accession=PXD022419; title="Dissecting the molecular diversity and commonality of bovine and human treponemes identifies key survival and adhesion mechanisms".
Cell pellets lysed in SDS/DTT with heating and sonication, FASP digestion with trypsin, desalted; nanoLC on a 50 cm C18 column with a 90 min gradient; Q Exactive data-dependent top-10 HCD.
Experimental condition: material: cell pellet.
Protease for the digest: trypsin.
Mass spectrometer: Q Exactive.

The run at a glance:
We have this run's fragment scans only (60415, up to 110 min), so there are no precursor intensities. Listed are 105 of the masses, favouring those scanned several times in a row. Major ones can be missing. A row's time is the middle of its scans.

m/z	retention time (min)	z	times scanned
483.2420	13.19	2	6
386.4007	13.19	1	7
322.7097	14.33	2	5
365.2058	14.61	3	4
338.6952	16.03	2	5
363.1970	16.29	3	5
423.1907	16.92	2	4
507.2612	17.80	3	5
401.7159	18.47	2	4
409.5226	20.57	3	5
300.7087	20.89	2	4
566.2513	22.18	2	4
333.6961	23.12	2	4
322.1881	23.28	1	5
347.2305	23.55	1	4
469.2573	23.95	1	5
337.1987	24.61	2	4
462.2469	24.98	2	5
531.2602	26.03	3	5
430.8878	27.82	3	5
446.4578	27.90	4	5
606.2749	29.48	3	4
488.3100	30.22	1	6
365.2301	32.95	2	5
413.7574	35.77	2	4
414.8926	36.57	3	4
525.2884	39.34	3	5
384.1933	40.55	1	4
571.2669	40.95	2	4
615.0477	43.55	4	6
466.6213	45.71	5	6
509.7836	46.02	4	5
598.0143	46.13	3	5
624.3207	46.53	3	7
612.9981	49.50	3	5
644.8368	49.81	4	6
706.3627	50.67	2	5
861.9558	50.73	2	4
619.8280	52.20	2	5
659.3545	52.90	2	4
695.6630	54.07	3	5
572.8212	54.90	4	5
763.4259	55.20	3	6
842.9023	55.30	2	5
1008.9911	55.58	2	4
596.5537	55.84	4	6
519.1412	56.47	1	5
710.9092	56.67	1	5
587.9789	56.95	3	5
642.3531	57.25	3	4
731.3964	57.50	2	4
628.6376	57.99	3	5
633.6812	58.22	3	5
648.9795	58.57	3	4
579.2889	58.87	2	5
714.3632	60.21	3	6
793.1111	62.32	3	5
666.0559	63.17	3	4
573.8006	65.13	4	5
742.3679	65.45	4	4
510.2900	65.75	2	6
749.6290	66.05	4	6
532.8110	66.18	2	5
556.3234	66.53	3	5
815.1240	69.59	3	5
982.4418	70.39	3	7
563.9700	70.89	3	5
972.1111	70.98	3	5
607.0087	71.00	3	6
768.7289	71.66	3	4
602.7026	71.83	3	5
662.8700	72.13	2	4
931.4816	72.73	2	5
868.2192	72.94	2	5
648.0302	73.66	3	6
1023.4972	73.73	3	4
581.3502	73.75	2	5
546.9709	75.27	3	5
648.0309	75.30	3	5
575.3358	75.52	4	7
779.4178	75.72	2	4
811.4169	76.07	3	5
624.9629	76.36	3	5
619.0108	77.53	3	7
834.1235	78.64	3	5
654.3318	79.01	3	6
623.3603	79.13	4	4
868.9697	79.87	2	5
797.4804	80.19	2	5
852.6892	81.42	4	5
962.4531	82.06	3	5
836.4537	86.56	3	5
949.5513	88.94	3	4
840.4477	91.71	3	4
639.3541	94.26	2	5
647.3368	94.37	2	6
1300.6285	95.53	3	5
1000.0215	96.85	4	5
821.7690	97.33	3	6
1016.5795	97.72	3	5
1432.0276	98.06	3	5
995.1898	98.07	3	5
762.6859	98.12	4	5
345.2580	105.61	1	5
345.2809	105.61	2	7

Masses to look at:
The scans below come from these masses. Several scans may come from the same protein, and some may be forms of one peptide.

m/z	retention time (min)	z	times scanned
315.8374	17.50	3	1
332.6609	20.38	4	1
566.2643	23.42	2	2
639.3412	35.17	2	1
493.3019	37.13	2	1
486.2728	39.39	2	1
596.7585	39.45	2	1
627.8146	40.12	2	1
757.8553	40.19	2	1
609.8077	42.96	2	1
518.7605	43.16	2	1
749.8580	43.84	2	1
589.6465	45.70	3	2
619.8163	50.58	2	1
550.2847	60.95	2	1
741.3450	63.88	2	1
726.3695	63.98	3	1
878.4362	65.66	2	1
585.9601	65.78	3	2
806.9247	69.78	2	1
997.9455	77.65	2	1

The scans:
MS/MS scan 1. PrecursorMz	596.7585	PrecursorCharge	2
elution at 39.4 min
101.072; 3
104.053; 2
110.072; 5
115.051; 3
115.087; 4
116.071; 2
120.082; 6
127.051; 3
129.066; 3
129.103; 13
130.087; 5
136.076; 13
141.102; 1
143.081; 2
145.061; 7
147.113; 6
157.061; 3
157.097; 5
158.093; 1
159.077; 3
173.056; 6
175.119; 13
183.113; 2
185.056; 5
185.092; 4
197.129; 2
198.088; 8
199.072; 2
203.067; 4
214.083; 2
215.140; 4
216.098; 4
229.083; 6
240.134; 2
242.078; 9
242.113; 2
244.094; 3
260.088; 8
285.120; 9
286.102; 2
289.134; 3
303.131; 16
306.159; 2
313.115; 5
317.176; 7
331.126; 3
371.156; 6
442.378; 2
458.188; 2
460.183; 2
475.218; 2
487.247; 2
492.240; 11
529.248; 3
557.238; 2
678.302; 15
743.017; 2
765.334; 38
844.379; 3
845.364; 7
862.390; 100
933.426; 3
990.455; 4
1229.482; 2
Assignment: SN(+0.98)GAPSGEWMR (prob. 98%)
Source protein: Metalloprotease TldD/E C-terminal domain-containing protein (FUT82_12650, A0A0B7GWA9, Treponema phagedenis)
Fragment matches:
101.072: int(GA-CO)
104.053: M immonium
127.051: int(SG-H2O)
129.066: int(GA)
145.061: int(SG)
157.097: int(PS-CO)
158.093: y1-NH3
173.056: int(N(+0.98)G)
175.119: y1
185.056: b2-H2O
185.092: int(PS)
203.067: b2
242.078: b3-H2O
242.113: int(PSG)
244.094: int(N(+0.98)GA)
260.088: b3
289.134: y2-NH3
303.131: a4
306.159: y2
313.115: b4-H2O
331.126: b4
371.156: int(PSGE)
460.183: int(SGEW)
475.218: y3-NH3
492.240: y3
557.238: int(PSGEW)
678.302: y5
765.334: y6
844.379: y7-H2O
845.364: y7-NH3
862.390: y7
933.426: y8
990.455: y9

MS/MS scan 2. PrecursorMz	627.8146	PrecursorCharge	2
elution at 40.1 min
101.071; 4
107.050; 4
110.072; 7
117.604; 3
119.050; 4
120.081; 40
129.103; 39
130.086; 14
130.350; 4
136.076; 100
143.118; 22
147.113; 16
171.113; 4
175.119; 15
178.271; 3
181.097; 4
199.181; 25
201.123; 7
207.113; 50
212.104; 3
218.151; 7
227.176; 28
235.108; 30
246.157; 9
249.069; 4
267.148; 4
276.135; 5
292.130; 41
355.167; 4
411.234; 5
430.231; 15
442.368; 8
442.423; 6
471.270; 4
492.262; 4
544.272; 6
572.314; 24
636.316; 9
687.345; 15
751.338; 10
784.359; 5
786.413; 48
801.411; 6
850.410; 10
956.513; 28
Assignment: AYGIVDTVM(+15.99)NR (prob. 98%)
Source protein: ATP-dependent Clp protease proteolytic subunit (clpP, A0A0B7GTQ8, Treponema phagedenis)
Fragment matches:
136.076: Y immonium
175.119: y1
207.113: a2
235.108: b2
292.130: b3
471.270: y4-CH4SO
572.314: y5-CH4SO
636.316: y5
687.345: y6-CH4SO
751.338: y6
786.413: y7-CH4SO
801.411: b8-H2O
850.410: y7
956.513: y9-CH4SO

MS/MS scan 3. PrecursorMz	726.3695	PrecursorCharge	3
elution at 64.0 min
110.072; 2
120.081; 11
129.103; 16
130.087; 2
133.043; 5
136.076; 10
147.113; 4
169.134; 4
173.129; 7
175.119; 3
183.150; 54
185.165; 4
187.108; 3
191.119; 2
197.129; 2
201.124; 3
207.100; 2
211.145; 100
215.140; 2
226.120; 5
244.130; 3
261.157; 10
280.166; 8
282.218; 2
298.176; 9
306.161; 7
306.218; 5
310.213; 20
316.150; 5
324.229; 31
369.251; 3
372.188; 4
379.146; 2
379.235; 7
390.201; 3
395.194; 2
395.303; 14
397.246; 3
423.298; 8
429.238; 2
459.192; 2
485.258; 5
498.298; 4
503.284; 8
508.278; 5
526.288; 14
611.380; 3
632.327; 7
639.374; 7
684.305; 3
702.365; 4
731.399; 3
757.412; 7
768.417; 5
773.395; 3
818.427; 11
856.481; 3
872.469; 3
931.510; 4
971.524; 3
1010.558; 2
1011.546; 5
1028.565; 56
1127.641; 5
Assignment: FAC(+57.02)LWVEDGKVVAPIADMR (prob. 90%)
Source protein: Metalloprotease TldD/E C-terminal domain-containing protein (FUT82_12650, A0A0B7GWA9, Treponema phagedenis)
Fragment matches:
120.081: F immonium
133.043: C(cam) immonium
175.119: y1
191.119: a2
306.161: y2
379.146: b3
702.365: y6
773.395: y7
872.469: y8
971.524: y9
Probably co-isolated: LPLVPLSVELENK (2+, m/z 725.93): y1 147.113, b2 211.145, y2 261.157, b3 324.229, y3 390.201, b4 423.298, y4 503.284, y5 632.327, y6 731.399, y7 818.427, y8 931.510, y9 1028.565, y10 1127.641

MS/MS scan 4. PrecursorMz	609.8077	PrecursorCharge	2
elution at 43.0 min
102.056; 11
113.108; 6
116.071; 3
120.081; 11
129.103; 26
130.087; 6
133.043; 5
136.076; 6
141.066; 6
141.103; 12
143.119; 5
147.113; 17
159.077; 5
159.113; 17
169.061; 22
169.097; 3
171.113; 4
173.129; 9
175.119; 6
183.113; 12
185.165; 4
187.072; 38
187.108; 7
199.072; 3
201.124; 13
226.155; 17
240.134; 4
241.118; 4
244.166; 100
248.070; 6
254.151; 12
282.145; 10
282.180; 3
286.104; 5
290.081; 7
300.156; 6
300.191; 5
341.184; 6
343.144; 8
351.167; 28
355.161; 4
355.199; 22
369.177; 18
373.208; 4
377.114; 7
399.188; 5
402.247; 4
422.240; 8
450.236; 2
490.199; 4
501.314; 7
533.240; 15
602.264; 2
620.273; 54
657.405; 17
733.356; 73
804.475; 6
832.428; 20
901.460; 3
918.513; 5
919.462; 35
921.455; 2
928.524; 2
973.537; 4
Assignment: EGLSVLSC(+57.02)EPK (prob. 99%)
Source protein: Metalloprotease TldD/E C-terminal domain-containing protein (FUT82_12650, A0A0B7GWA9, Treponema phagedenis)
Fragment matches:
102.056: a1
129.103: y1-H2O
130.087: y1-NH3
133.043: C(cam) immonium
143.119: int(GL-CO)
147.113: y1
159.077: a2
159.113: int(SV-CO)
169.061: b2-H2O
169.097: int(SV-H2O)
171.113: int(GL)
173.129: int(LS-CO)
183.113: int(LS-H2O)
187.072: b2
187.108: int(SV)
201.124: int(LS)
226.155: y2-H2O
244.166: y2
248.070: int(SC(+57.02))
282.145: b3-H2O
282.180: int(LSV-H2O)
290.081: int(C(+57.02)E)
300.156: b3
300.191: int(LSV)
355.199: y3-H2O
369.177: b4-H2O
373.208: y3
377.114: int(SC(+57.02)E)
490.199: int(LSC(+57.02)E)
533.240: y4
602.264: y5-H2O
620.273: y5
733.356: y6
832.428: y7
919.462: y8

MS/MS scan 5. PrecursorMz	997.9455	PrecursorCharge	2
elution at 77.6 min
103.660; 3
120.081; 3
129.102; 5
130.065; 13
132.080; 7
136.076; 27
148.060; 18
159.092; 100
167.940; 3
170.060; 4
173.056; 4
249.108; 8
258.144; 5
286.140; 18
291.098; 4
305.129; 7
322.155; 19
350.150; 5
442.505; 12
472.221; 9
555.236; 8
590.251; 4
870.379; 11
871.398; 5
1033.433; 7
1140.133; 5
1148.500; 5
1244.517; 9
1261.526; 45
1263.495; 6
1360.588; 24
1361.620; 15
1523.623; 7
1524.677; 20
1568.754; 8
Assignment: DGIWYVNNYSVENLGTE + a sodium ion in place of a proton (+21.982 Da) (site open) (prob. 90%)
Source protein: Uncharacterized protein (FUT82_09005, A0A0B7GSV9, Treponema phagedenis)
Fragment matches:
136.076: Y immonium
148.060: y1
159.092: W immonium
173.056: b2
249.108: y2
258.144: a3
286.140: b3
322.155: int(WY-CO)
350.150: int(WY)
472.221: b4
870.379: y8
1033.433: y9
1244.517: y11-NH3
1261.526: y11
1360.588: y12

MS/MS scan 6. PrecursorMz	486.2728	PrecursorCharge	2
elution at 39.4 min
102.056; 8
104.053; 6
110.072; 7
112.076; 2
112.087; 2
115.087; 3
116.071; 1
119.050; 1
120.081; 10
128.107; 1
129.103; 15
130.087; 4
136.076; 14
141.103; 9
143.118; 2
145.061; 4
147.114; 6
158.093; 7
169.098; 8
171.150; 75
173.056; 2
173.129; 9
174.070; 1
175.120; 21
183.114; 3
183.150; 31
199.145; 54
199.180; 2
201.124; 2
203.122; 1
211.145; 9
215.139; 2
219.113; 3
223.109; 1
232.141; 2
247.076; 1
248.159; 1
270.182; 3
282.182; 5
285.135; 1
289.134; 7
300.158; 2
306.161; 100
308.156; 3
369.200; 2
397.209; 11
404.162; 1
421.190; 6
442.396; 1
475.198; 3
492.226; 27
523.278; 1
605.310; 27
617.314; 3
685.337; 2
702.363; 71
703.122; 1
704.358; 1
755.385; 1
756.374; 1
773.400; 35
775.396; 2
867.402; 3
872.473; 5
Relative to scan 3, this peptide measures about 1205.56 Da lighter. Recurring here: that scan's y1, y2, y6, y7 and y8.
Assignment: VVAPIADMR (prob. 99%)
Source protein: Metalloprotease TldD/E C-terminal domain-containing protein (FUT82_12650, A0A0B7GWA9, Treponema phagedenis)
Fragment matches:
104.053: M immonium
112.087: R-NH3 immonium
141.103: int(AP-CO)
158.093: y1-NH3
169.098: int(AP)
171.150: a2
175.120: y1
183.150: int(PI-CO)
199.145: b2
211.145: int(PI)
247.076: int(DM)
270.182: b3
282.182: int(API)
289.134: y2-NH3
300.158: int(IAD)
306.161: y2
397.209: int(PIAD)
404.162: y3-NH3
421.190: y3
475.198: y4-NH3
492.226: y4
605.310: y5
685.337: y6-NH3
702.363: y6
755.385: y7-H2O
756.374: y7-NH3
773.400: y7
872.473: y8

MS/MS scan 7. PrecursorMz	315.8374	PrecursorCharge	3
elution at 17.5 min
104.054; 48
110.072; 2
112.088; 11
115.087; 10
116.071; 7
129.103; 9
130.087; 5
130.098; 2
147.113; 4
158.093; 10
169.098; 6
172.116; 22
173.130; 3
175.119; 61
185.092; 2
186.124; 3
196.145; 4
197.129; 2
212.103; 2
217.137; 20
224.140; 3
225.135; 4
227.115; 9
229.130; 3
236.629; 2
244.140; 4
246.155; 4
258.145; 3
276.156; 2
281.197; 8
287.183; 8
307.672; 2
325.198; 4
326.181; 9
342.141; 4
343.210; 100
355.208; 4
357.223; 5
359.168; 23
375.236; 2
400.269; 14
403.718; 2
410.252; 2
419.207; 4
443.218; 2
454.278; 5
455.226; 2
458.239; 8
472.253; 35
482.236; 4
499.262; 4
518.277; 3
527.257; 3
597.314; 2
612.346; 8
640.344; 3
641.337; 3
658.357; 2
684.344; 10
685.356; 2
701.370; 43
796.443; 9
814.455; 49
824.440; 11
Assignment: MLSRDPAR (prob. 99%)
Source protein: Uncharacterized protein (FUT82_09005, A0A0B7GSV9, Treponema phagedenis)
Fragment matches:
104.054: M immonium
112.088: R-NH3 immonium
158.093: y1-NH3
169.098: int(PA)
175.119: y1
217.137: a2
229.130: y2-NH3
244.140: int(SR)
246.155: y2
307.672: y5++
325.198: y3-H2O
326.181: y3-NH3
343.210: y3
357.223: int(LSR)
359.168: int(SRD)
458.239: y4
472.253: int(LSRD)
597.314: y5-NH3
684.344: y6-NH3
701.370: y6
796.443: y7-H2O
814.455: y7

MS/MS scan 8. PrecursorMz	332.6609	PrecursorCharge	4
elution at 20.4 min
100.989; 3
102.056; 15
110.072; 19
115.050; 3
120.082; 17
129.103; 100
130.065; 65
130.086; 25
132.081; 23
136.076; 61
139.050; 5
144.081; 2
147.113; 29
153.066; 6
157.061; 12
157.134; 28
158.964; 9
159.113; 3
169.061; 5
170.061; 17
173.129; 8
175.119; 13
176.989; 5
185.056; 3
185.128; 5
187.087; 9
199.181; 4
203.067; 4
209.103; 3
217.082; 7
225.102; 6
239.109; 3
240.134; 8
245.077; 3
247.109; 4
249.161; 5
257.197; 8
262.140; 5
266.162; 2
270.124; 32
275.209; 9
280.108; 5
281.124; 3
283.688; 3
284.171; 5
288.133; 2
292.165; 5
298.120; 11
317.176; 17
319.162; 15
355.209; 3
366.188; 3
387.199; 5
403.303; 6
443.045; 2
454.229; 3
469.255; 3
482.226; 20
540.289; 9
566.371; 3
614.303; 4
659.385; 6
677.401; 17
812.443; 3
Assignment: EWSDDEYKKK (prob. 90%)
Source protein: Metalloprotease TldD/E C-terminal domain-containing protein (FUT82_12650, A0A0B7GWA9, Treponema phagedenis)
Fragment matches:
102.056: a1
129.103: y1-H2O
130.086: y1-NH3
136.076: Y immonium
147.113: y1
257.197: y2-H2O
275.209: y2
283.688: y4++
288.133: a2
298.120: b2-H2O
403.303: y3
454.229: y7-H2O++
566.371: y4
677.401: y5-H2O

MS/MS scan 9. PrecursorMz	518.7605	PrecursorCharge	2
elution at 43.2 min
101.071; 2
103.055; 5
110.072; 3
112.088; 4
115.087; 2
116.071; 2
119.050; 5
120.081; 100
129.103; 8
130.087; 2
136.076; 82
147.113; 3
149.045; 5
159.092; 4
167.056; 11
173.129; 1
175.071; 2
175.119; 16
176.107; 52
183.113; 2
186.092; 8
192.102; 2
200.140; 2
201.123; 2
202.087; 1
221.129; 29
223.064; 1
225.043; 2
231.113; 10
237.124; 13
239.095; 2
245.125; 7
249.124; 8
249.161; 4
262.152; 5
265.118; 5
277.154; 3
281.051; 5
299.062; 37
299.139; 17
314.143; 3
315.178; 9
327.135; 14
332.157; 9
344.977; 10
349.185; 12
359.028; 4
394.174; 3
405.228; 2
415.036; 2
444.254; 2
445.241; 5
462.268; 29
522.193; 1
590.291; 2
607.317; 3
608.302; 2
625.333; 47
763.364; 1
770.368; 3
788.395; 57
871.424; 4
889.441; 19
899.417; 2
Assignment: FTYYLSSR (prob. 99%)
Source protein: Uncharacterized protein (FUT82_09005, A0A0B7GSV9, Treponema phagedenis)
Fragment matches:
112.088: R-NH3 immonium
120.081: F immonium
136.076: Y immonium
173.129: int(LS-CO)
175.071: int(SS)
175.119: y1
183.113: int(LS-H2O)
201.123: int(LS)
221.129: a2
231.113: b2-H2O
237.124: int(TY-CO)
245.125: y2-NH3
249.124: b2
249.161: int(YL-CO)
262.152: y2
265.118: int(TY)
277.154: int(YL)
299.139: int(YY-CO)
327.135: int(YY)
332.157: y3-NH3
349.185: y3
394.174: b3-H2O
444.254: y4-H2O
445.241: y4-NH3
462.268: y4
607.317: y5-H2O
608.302: y5-NH3
625.333: y5
788.395: y6
889.441: y7

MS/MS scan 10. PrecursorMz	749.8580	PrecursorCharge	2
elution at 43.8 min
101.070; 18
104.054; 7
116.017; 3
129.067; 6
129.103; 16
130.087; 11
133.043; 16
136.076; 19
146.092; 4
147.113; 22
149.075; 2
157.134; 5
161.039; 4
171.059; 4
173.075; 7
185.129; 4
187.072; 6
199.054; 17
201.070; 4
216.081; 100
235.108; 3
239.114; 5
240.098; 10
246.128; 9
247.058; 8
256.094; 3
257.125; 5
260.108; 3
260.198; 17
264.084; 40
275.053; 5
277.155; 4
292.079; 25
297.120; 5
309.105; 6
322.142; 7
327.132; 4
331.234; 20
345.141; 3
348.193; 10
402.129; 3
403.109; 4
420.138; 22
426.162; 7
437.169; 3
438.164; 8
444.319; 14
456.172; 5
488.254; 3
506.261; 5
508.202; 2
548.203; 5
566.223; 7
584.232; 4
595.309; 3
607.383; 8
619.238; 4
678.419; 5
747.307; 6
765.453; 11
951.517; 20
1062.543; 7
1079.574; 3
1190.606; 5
Assignment: C(+57.02)MQQGESAYLALK (prob. 99%)
Source protein: Metalloprotease TldD/E C-terminal domain-containing protein (FUT82_12650, A0A0B7GWA9, Treponema phagedenis)
Fragment matches:
101.070: Q immonium
104.054: M immonium
129.103: y1-H2O
130.087: y1-NH3
133.043: a1
136.076: Y immonium
147.113: y1
157.134: int(LA-CO)
185.129: int(LA)
187.072: int(GE)
235.108: int(AY)
257.125: int(QQ)
260.108: int(MQ)
260.198: y2
264.084: a2
277.155: int(YL)
292.079: b2
322.142: int(SAY)
331.234: y3
345.141: int(GESA)
348.193: int(AYL)
402.129: b3-H2O
403.109: b3-NH3
420.138: b3
444.319: y4
607.383: y5
678.419: y6
765.453: y7
951.517: y9
1062.543: y10-NH3
1079.574: y10
1190.606: y11-NH3

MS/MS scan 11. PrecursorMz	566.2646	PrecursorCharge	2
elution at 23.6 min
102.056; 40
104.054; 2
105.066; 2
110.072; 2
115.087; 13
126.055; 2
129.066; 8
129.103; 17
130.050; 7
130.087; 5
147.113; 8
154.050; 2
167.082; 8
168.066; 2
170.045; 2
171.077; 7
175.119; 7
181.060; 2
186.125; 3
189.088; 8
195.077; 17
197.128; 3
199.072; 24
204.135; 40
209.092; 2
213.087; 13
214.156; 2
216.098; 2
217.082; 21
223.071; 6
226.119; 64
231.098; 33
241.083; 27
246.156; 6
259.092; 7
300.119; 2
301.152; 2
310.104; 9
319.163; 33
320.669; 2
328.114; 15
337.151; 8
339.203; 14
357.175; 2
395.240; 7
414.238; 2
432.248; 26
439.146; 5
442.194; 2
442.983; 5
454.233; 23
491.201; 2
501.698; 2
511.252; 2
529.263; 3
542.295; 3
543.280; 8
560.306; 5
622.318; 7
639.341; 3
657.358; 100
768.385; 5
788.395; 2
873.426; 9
Assignment: EESEPQIDGK (prob. 99%)
Source protein: Uncharacterized protein (FUT82_09005, A0A0B7GSV9, Treponema phagedenis)
Fragment matches:
102.056: a1
129.103: y1-H2O
130.087: y1-NH3
147.113: y1
186.125: y2-H2O
189.088: int(ES-CO)
199.072: int(ES-H2O)
204.135: y2
217.082: int(ES)
226.119: int(PQ)
231.098: a2
241.083: b2-H2O
259.092: b2
301.152: y3-H2O
319.163: y3
320.669: y6-NH3++
328.114: b3-H2O
339.203: int(PQI)
357.175: int(QID)
414.238: y4-H2O
432.248: y4
442.194: int(SEPQ)
454.233: int(PQID)
511.252: int(PQIDG)
542.295: y5-H2O
543.280: y5-NH3
560.306: y5
639.341: y6-H2O
657.358: y6
768.385: y7-H2O
873.426: y8

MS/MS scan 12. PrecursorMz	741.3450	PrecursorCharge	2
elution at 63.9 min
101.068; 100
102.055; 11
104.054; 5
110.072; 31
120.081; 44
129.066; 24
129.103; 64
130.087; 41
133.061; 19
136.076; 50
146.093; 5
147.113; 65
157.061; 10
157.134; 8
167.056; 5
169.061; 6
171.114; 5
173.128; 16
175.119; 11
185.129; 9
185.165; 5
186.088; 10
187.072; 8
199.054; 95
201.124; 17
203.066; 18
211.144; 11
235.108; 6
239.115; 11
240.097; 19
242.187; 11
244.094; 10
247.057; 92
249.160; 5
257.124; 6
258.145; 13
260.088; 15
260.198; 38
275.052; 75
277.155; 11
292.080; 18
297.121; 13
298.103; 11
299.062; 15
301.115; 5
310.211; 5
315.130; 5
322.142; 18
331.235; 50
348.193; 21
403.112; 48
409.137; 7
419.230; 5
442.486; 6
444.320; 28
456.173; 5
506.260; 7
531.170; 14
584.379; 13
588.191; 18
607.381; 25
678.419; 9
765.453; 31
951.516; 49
Against scan 10, the neutral mass is about 17.03 Da lighter. The peaks in common include scan 10's y1, y2, y3, y4, y5, y6, y7 and y9. Shifted by that mass: scan 10's b2 to 275.052, b3 to 403.112.
Assignment: C(+39.99)MQQGESAYLALK (prob. 75%)
Source protein: Metalloprotease TldD/E C-terminal domain-containing protein (FUT82_12650, A0A0B7GWA9, Treponema phagedenis), if the peptide is right
Fragment matches:
102.055: E immonium
104.054: M immonium
129.103: y1-H2O
130.087: y1-NH3
136.076: Y immonium
147.113: y1
157.134: int(LA-CO)
169.061: int(GE-H2O)
185.129: int(LA)
186.088: int(QG)
187.072: int(GE)
235.108: int(AY)
242.187: y2-H2O
247.057: a2
249.160: int(YL-CO)
257.124: int(QQ)
260.198: y2
275.052: b2
277.155: int(YL)
297.121: int(QGE-H2O)
315.130: int(QGE)
322.142: int(SAY)
331.235: y3
348.193: int(AYL)
403.112: b3
419.230: int(AYLA)
444.320: y4
531.170: b4
588.191: b5
607.381: y5
678.419: y6
765.453: y7
951.516: y9

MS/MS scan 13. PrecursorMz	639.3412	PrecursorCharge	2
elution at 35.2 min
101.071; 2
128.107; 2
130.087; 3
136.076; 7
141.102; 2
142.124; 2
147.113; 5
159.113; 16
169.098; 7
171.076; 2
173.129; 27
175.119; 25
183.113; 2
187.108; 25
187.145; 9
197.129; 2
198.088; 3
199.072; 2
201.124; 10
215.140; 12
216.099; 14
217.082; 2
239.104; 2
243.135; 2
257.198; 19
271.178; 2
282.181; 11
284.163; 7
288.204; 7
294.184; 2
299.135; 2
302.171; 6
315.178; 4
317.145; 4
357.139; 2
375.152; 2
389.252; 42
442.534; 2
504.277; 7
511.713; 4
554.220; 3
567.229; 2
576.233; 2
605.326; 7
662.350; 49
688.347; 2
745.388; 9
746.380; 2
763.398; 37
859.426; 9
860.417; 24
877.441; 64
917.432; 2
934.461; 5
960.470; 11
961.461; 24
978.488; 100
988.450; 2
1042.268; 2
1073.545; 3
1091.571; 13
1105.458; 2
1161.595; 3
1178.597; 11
Assignment: VSITNTGTDTLR (prob. 99%)
Source protein: Uncharacterized protein (FUT82_09005, A0A0B7GSV9, Treponema phagedenis)
Fragment matches:
159.113: a2
169.098: b2-H2O
173.129: int(SI-CO)
175.119: y1
183.113: int(SI-H2O)
187.108: b2
187.145: int(IT-CO)
197.129: int(IT-H2O)
198.088: int(TN-H2O)
199.072: int(TD-H2O)
201.124: int(SI)
215.140: int(IT)
216.099: int(TN)
217.082: int(TD)
271.178: y2-NH3
282.181: b3-H2O
284.163: int(SIT-H2O)
288.204: y2
299.135: int(TNT-H2O)
302.171: int(SIT)
317.145: int(TNT)
375.152: int(TGTD)
389.252: y3
504.277: y4
605.326: y5
662.350: y6
745.388: y7-H2O
763.398: y7
859.426: y8-H2O
860.417: y8-NH3
877.441: y8
960.470: y9-H2O
961.461: y9-NH3
978.488: y9
1091.571: y10
1178.597: y11

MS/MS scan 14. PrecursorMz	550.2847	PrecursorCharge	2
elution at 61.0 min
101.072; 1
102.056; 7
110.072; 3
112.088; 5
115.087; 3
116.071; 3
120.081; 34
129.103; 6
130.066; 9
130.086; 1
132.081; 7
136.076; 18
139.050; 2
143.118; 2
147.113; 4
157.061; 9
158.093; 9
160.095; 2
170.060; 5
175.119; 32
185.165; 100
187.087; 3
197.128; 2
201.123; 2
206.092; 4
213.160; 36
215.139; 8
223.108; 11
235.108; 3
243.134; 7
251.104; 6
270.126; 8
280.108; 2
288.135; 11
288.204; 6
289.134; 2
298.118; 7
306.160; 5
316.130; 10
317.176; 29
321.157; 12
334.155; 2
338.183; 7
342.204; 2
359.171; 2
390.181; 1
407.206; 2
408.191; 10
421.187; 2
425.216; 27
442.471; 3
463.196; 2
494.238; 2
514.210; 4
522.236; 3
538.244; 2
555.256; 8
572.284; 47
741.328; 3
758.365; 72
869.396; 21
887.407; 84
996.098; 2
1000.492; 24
Assignment: VLEWFSYR (prob. 99%)
Source protein: Uncharacterized protein (FUT82_09005, A0A0B7GSV9, Treponema phagedenis)
Fragment matches:
102.056: E immonium
112.088: R-NH3 immonium
120.081: F immonium
136.076: Y immonium
158.093: y1-NH3
175.119: y1
185.165: a2
213.160: b2
215.139: int(LE-CO)
223.108: int(SY-CO)
235.108: int(FS)
243.134: int(LE)
251.104: int(SY)
288.135: int(EW-CO)
298.118: int(EW-H2O)
306.160: int(WF-CO)
316.130: int(EW)
321.157: y2-NH3
334.155: int(WF)
338.183: y2
342.204: b3
407.206: y3-H2O
408.191: y3-NH3
421.187: int(WFS)
425.216: y3
463.196: int(EWF)
555.256: y4-NH3
572.284: y4
758.365: y5
869.396: y6-H2O
887.407: y6
1000.492: y7

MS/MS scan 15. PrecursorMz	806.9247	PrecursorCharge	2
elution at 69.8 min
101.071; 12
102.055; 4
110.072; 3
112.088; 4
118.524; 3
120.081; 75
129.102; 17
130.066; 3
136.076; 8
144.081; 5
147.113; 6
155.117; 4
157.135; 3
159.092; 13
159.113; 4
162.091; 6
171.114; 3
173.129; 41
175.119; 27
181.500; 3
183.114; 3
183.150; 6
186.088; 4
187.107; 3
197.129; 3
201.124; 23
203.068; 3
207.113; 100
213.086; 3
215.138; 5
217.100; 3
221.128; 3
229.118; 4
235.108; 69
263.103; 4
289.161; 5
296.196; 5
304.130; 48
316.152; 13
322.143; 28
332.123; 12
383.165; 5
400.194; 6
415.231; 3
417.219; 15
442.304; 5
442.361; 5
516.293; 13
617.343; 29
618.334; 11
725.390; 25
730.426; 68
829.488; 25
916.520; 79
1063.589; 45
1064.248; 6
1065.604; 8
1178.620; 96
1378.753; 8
Assignment: SFSIDFSVLTVQNR (prob. 99%)
Source protein: Uncharacterized protein (FUT82_09005, A0A0B7GSV9, Treponema phagedenis)
Fragment matches:
101.071: Q immonium
112.088: R-NH3 immonium
120.081: F immonium
159.113: int(SV-CO)
173.129: int(SI-CO)
175.119: y1
183.114: int(SI-H2O)
187.107: int(SV)
197.129: int(LT-H2O)
201.124: int(SI)
207.113: a2
215.138: int(LT)
217.100: b2-H2O
229.118: int(ID)
235.108: b2
263.103: int(DF)
289.161: y2
304.130: b3-H2O
316.152: int(SID)
322.143: b3
400.194: y3-NH3
417.219: y3
516.293: y4
617.343: y5
730.426: y6
829.488: y7
916.520: y8
1063.589: y9
1178.620: y10
1378.753: y12

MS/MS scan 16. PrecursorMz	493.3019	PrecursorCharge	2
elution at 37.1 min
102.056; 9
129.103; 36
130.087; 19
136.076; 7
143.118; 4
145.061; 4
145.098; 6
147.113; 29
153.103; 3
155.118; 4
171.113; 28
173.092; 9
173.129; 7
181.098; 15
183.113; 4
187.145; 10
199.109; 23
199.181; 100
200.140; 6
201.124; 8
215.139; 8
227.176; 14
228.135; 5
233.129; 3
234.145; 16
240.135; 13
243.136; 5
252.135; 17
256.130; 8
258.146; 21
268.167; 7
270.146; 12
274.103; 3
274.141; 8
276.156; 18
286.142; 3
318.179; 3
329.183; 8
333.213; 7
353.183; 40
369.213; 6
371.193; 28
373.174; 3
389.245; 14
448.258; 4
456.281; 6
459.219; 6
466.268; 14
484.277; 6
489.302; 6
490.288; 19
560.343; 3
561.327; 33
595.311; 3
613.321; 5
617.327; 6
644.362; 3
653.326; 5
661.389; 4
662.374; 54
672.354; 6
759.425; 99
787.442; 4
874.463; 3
Assignment: LLPTATIEK (prob. 99%)
Source protein: Metalloprotease TldD/E C-terminal domain-containing protein (FUT82_12650, A0A0B7GWA9, Treponema phagedenis)
Fragment matches:
102.056: E immonium
129.103: y1-H2O
130.087: y1-NH3
145.098: int(TA-CO)
147.113: y1
171.113: int(PT-CO)
173.092: int(TA)
181.098: int(PT-H2O)
187.145: int(TI-CO)
199.109: int(PT)
199.181: a2
215.139: int(TI)
227.176: b2
243.136: int(IE)
252.135: int(PTA-H2O)
256.130: int(TAT-H2O)
258.146: y2-H2O
270.146: int(PTA)
274.141: int(TAT)
276.156: y2
371.193: int(PTAT)
484.277: int(PTATI)
490.288: y4
561.327: y5
613.321: int(PTATIE)
644.362: y6-H2O
662.374: y6
759.425: y7

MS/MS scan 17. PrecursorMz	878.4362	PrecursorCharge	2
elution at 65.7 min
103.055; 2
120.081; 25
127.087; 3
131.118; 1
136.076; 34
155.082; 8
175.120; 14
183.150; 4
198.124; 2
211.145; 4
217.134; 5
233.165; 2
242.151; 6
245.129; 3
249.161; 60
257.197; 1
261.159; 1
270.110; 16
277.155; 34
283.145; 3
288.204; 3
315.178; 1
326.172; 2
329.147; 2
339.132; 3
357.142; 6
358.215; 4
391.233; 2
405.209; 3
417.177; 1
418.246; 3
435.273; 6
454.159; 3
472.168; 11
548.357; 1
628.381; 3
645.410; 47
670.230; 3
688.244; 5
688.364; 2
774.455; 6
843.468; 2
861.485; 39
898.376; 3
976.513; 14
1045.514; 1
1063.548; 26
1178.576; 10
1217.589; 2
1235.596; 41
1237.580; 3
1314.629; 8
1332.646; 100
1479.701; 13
Assignment: IYFPGDSDSEPIFIR (prob. 99%)
Source protein: Uncharacterized protein (FUT82_09005, A0A0B7GSV9, Treponema phagedenis)
Fragment matches:
120.081: F immonium
127.087: int(PG-CO)
136.076: Y immonium
155.082: int(PG)
175.120: y1
183.150: int(PI-CO)
211.145: int(PI)
217.134: int(FP-CO)
233.165: int(IF-CO)
245.129: int(FP)
249.161: a2
261.159: int(IF)
270.110: int(PGD)
277.155: b2
288.204: y2
357.142: int(PGDS)
358.215: int(PIF)
417.177: int(FPGD)
418.246: y3-NH3
435.273: y3
472.168: int(PGDSD)
548.357: y4
628.381: y5-NH3
645.410: y5
774.455: y6
843.468: y7-H2O
861.485: y7
976.513: y8
1063.548: y9
1178.576: y10
1217.589: y11-H2O
1235.596: y11
1314.629: y12-H2O
1332.646: y12

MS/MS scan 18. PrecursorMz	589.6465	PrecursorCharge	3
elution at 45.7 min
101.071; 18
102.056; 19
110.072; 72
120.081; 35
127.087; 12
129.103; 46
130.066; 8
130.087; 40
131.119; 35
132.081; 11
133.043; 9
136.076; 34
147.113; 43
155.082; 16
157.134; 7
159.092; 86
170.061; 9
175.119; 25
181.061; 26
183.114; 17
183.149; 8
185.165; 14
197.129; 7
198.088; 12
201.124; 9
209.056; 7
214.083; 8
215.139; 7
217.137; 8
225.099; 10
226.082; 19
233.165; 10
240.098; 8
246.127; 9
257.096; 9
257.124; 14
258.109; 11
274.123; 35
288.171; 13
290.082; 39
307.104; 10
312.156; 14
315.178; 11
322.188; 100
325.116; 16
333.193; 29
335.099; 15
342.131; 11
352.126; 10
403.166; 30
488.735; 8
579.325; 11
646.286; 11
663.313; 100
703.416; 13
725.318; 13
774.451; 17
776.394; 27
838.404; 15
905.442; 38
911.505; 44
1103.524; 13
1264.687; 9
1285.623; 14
Assignment: QNGSVEQIHAGVTLWK (prob. 90%)
Source protein: Metalloprotease TldD/E C-terminal domain-containing protein (FUT82_12650, A0A0B7GWA9, Treponema phagedenis)
Fragment matches:
101.071: a1
102.056: E immonium
110.072: H immonium
129.103: y1-H2O
130.087: y1-NH3
147.113: y1
159.092: W immonium
225.099: b2-H2O
226.082: b2-NH3
333.193: y2
703.416: y6
725.318: b7-H2O
774.451: y7
838.404: b8-H2O
911.505: y8
1103.524: b11-H2O
Probably co-isolated: IC(+57.02)EIPEDFR (2+, m/z 589.78): y1 175.119, b2 274.123, y2 322.188, b3 403.166, y5 663.313, y6 776.394, y7 905.442

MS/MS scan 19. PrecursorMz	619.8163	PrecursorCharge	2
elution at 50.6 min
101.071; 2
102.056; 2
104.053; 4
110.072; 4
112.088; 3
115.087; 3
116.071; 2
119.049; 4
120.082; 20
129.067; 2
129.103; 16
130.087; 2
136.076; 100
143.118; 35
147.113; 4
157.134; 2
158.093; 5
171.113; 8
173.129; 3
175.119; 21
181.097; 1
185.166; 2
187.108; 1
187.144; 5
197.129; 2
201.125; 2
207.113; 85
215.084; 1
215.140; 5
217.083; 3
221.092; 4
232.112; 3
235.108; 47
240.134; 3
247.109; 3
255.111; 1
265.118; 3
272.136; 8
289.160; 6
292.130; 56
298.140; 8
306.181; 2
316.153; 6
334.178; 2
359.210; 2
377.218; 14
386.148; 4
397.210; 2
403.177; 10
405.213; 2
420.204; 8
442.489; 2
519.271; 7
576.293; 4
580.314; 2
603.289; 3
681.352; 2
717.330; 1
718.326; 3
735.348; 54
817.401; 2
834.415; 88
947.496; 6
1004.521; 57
Compared with scan 2, the neutral mass is about 16.00 Da lighter. Shared peaks include scan 2's b2, b3 and y1. Moved by the same mass: scan 2's y6 to 735.348, y7 to 834.415.
Assignment: AYGIVDTVMNR (prob. 99%)
Source protein: ATP-dependent Clp protease proteolytic subunit (clpP, A0A0B7GTQ8, Treponema phagedenis)
Fragment matches:
104.053: M immonium
112.088: R-NH3 immonium
136.076: Y immonium
143.118: int(GI-CO)
158.093: y1-NH3
171.113: int(GI)
173.129: int(TV-CO)
175.119: y1
201.125: int(TV)
207.113: a2
217.083: int(DT)
221.092: int(YG)
235.108: b2
272.136: y2-NH3
289.160: y2
292.130: b3
298.140: int(VDT-H2O)
316.153: int(VDT)
334.178: int(YGI)
377.218: a4
403.177: y3-NH3
405.213: b4
420.204: y3
519.271: y4
603.289: y5-NH3
717.330: y6-H2O
718.326: y6-NH3
735.348: y6
834.415: y7
947.496: y8
1004.521: y9

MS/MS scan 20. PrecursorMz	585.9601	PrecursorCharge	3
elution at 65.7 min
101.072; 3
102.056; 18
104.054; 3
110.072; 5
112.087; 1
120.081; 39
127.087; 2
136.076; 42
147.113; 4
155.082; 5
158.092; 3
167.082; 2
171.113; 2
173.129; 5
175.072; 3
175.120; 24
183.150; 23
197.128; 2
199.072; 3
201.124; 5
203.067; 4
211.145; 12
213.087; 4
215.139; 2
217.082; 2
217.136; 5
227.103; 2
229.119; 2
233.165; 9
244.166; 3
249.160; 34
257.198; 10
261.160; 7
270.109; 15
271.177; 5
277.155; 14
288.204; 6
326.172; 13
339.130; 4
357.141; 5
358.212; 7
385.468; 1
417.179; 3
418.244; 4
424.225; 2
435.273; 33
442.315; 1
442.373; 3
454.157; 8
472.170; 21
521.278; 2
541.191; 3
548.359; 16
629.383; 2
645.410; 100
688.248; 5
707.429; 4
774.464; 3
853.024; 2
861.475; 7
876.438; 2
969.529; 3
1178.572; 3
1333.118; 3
Same neutral mass as scan 17, at another charge and at about the same time. The peaks in common include that scan's b2, y1, y2, y3, y4, y5 and y10.
Assignment: IYFPGDSDSEPIFIR (prob. 99%)
Source protein: Uncharacterized protein (FUT82_09005, A0A0B7GSV9, Treponema phagedenis)
Fragment matches:
102.056: E immonium
112.087: R-NH3 immonium
120.081: F immonium
127.087: int(PG-CO)
136.076: Y immonium
155.082: int(PG)
158.092: y1-NH3
175.072: int(DS-CO)
175.120: y1
183.150: int(PI-CO)
199.072: int(SE-H2O)
203.067: int(DS)
211.145: int(PI)
217.082: int(SE)
227.103: int(EP)
233.165: int(IF-CO)
249.160: a2
261.160: int(IF)
270.109: int(PGD)
271.177: y2-NH3
277.155: b2
288.204: y2
357.141: int(PGDS)
358.212: int(PIF)
417.179: int(FPGD)
418.244: y3-NH3
424.225: b3
435.273: y3
472.170: int(PGDSD)
521.278: b4
548.359: y4
645.410: y5
1178.572: y10

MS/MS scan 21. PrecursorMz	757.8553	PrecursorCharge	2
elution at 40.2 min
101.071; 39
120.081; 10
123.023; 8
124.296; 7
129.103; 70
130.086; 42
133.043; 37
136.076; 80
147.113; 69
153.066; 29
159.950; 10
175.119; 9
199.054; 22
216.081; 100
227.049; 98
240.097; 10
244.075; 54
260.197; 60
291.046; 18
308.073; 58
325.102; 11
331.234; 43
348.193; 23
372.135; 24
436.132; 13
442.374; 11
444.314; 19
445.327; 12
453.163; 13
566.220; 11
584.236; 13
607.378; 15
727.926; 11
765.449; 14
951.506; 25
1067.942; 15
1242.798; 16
Relative to scan 10, the neutral mass is about 15.99 Da heavier. The peaks in common include scan 10's y1, y2, y3, y4, y5, y7 and y9. Shifted by that mass: scan 10's b2 to 308.073, b3 to 436.132.
Assignment: C(+57.02)M(+15.99)QQGESAYLALK (prob. 99%)
Source protein: Metalloprotease TldD/E C-terminal domain-containing protein (FUT82_12650, A0A0B7GWA9, Treponema phagedenis)
Fragment matches:
101.071: Q immonium
129.103: y1-H2O
130.086: y1-NH3
133.043: a1
136.076: Y immonium
147.113: y1
244.075: b2-CH4SO
260.197: y2
308.073: b2
331.234: y3
348.193: int(AYL)
372.135: b3-CH4SO
436.132: b3
444.314: y4
607.378: y5
765.449: y7
951.506: y9

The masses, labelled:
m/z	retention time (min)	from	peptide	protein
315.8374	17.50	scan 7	MLSRDPAR	Uncharacterized protein (A0A0B7GSV9)
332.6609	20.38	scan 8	EWSDDEYKKK	Metalloprotease TldD/E C-terminal domain-containing protein (A0A0B7GWA9)
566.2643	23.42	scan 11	EESEPQIDGK	Uncharacterized protein (A0A0B7GSV9)
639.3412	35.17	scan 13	VSITNTGTDTLR	Uncharacterized protein (A0A0B7GSV9)
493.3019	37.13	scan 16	LLPTATIEK	Metalloprotease TldD/E C-terminal domain-containing protein (A0A0B7GWA9)
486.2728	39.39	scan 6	VVAPIADMR	Metalloprotease TldD/E C-terminal domain-containing protein (A0A0B7GWA9)
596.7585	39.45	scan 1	SN(+0.98)GAPSGEWMR	Metalloprotease TldD/E C-terminal domain-containing protein (A0A0B7GWA9)
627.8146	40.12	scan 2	AYGIVDTVM(+15.99)NR	clpP
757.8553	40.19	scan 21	C(+57.02)M(+15.99)QQGESAYLALK	Metalloprotease TldD/E C-terminal domain-containing protein (A0A0B7GWA9)
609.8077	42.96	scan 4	EGLSVLSC(+57.02)EPK	Metalloprotease TldD/E C-terminal domain-containing protein (A0A0B7GWA9)
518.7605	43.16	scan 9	FTYYLSSR	Uncharacterized protein (A0A0B7GSV9)
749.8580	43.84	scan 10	C(+57.02)MQQGESAYLALK	Metalloprotease TldD/E C-terminal domain-containing protein (A0A0B7GWA9)
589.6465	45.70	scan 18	QNGSVEQIHAGVTLWK	Metalloprotease TldD/E C-terminal domain-containing protein (A0A0B7GWA9)
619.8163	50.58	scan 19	AYGIVDTVMNR	clpP
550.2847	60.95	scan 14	VLEWFSYR	Uncharacterized protein (A0A0B7GSV9)
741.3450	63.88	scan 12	C(+39.99)MQQGESAYLALK (uncertain)	Metalloprotease TldD/E C-terminal domain-containing protein (A0A0B7GWA9), if the peptide is right
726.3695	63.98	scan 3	FAC(+57.02)LWVEDGKVVAPIADMR	Metalloprotease TldD/E C-terminal domain-containing protein (A0A0B7GWA9)
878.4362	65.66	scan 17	IYFPGDSDSEPIFIR	Uncharacterized protein (A0A0B7GSV9)
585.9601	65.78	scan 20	IYFPGDSDSEPIFIR	Uncharacterized protein (A0A0B7GSV9)
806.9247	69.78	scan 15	SFSIDFSVLTVQNR	Uncharacterized protein (A0A0B7GSV9)
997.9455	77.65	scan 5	DGIWYVNNYSVENLGTE with a sodium ion in place of a proton (+21.982 Da) (unlocalised)	Uncharacterized protein (A0A0B7GSV9)

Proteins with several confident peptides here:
- Scans 1, 3, 4, 6, 8, 10, 16, 18 and 21: 8 peptides of Metalloprotease TldD/E C-terminal domain-containing protein (FUT82_12650, A0A0B7GWA9, Treponema phagedenis). These scans cover residues 47-62, 121-129, 190-199, 205-215, 247-259, 319-329 and 375-393 of its 444 residues. Scan 12 may belong here too.
- Scans 5, 7, 9, 11, 13, 14, 15, 17 and 20: 8 peptides of Uncharacterized protein (FUT82_09005, A0A0B7GSV9, Treponema phagedenis). These scans cover residues 20-29, 41-67, 75-88, 224-231, 286-293 and 301-325 of its 325 residues.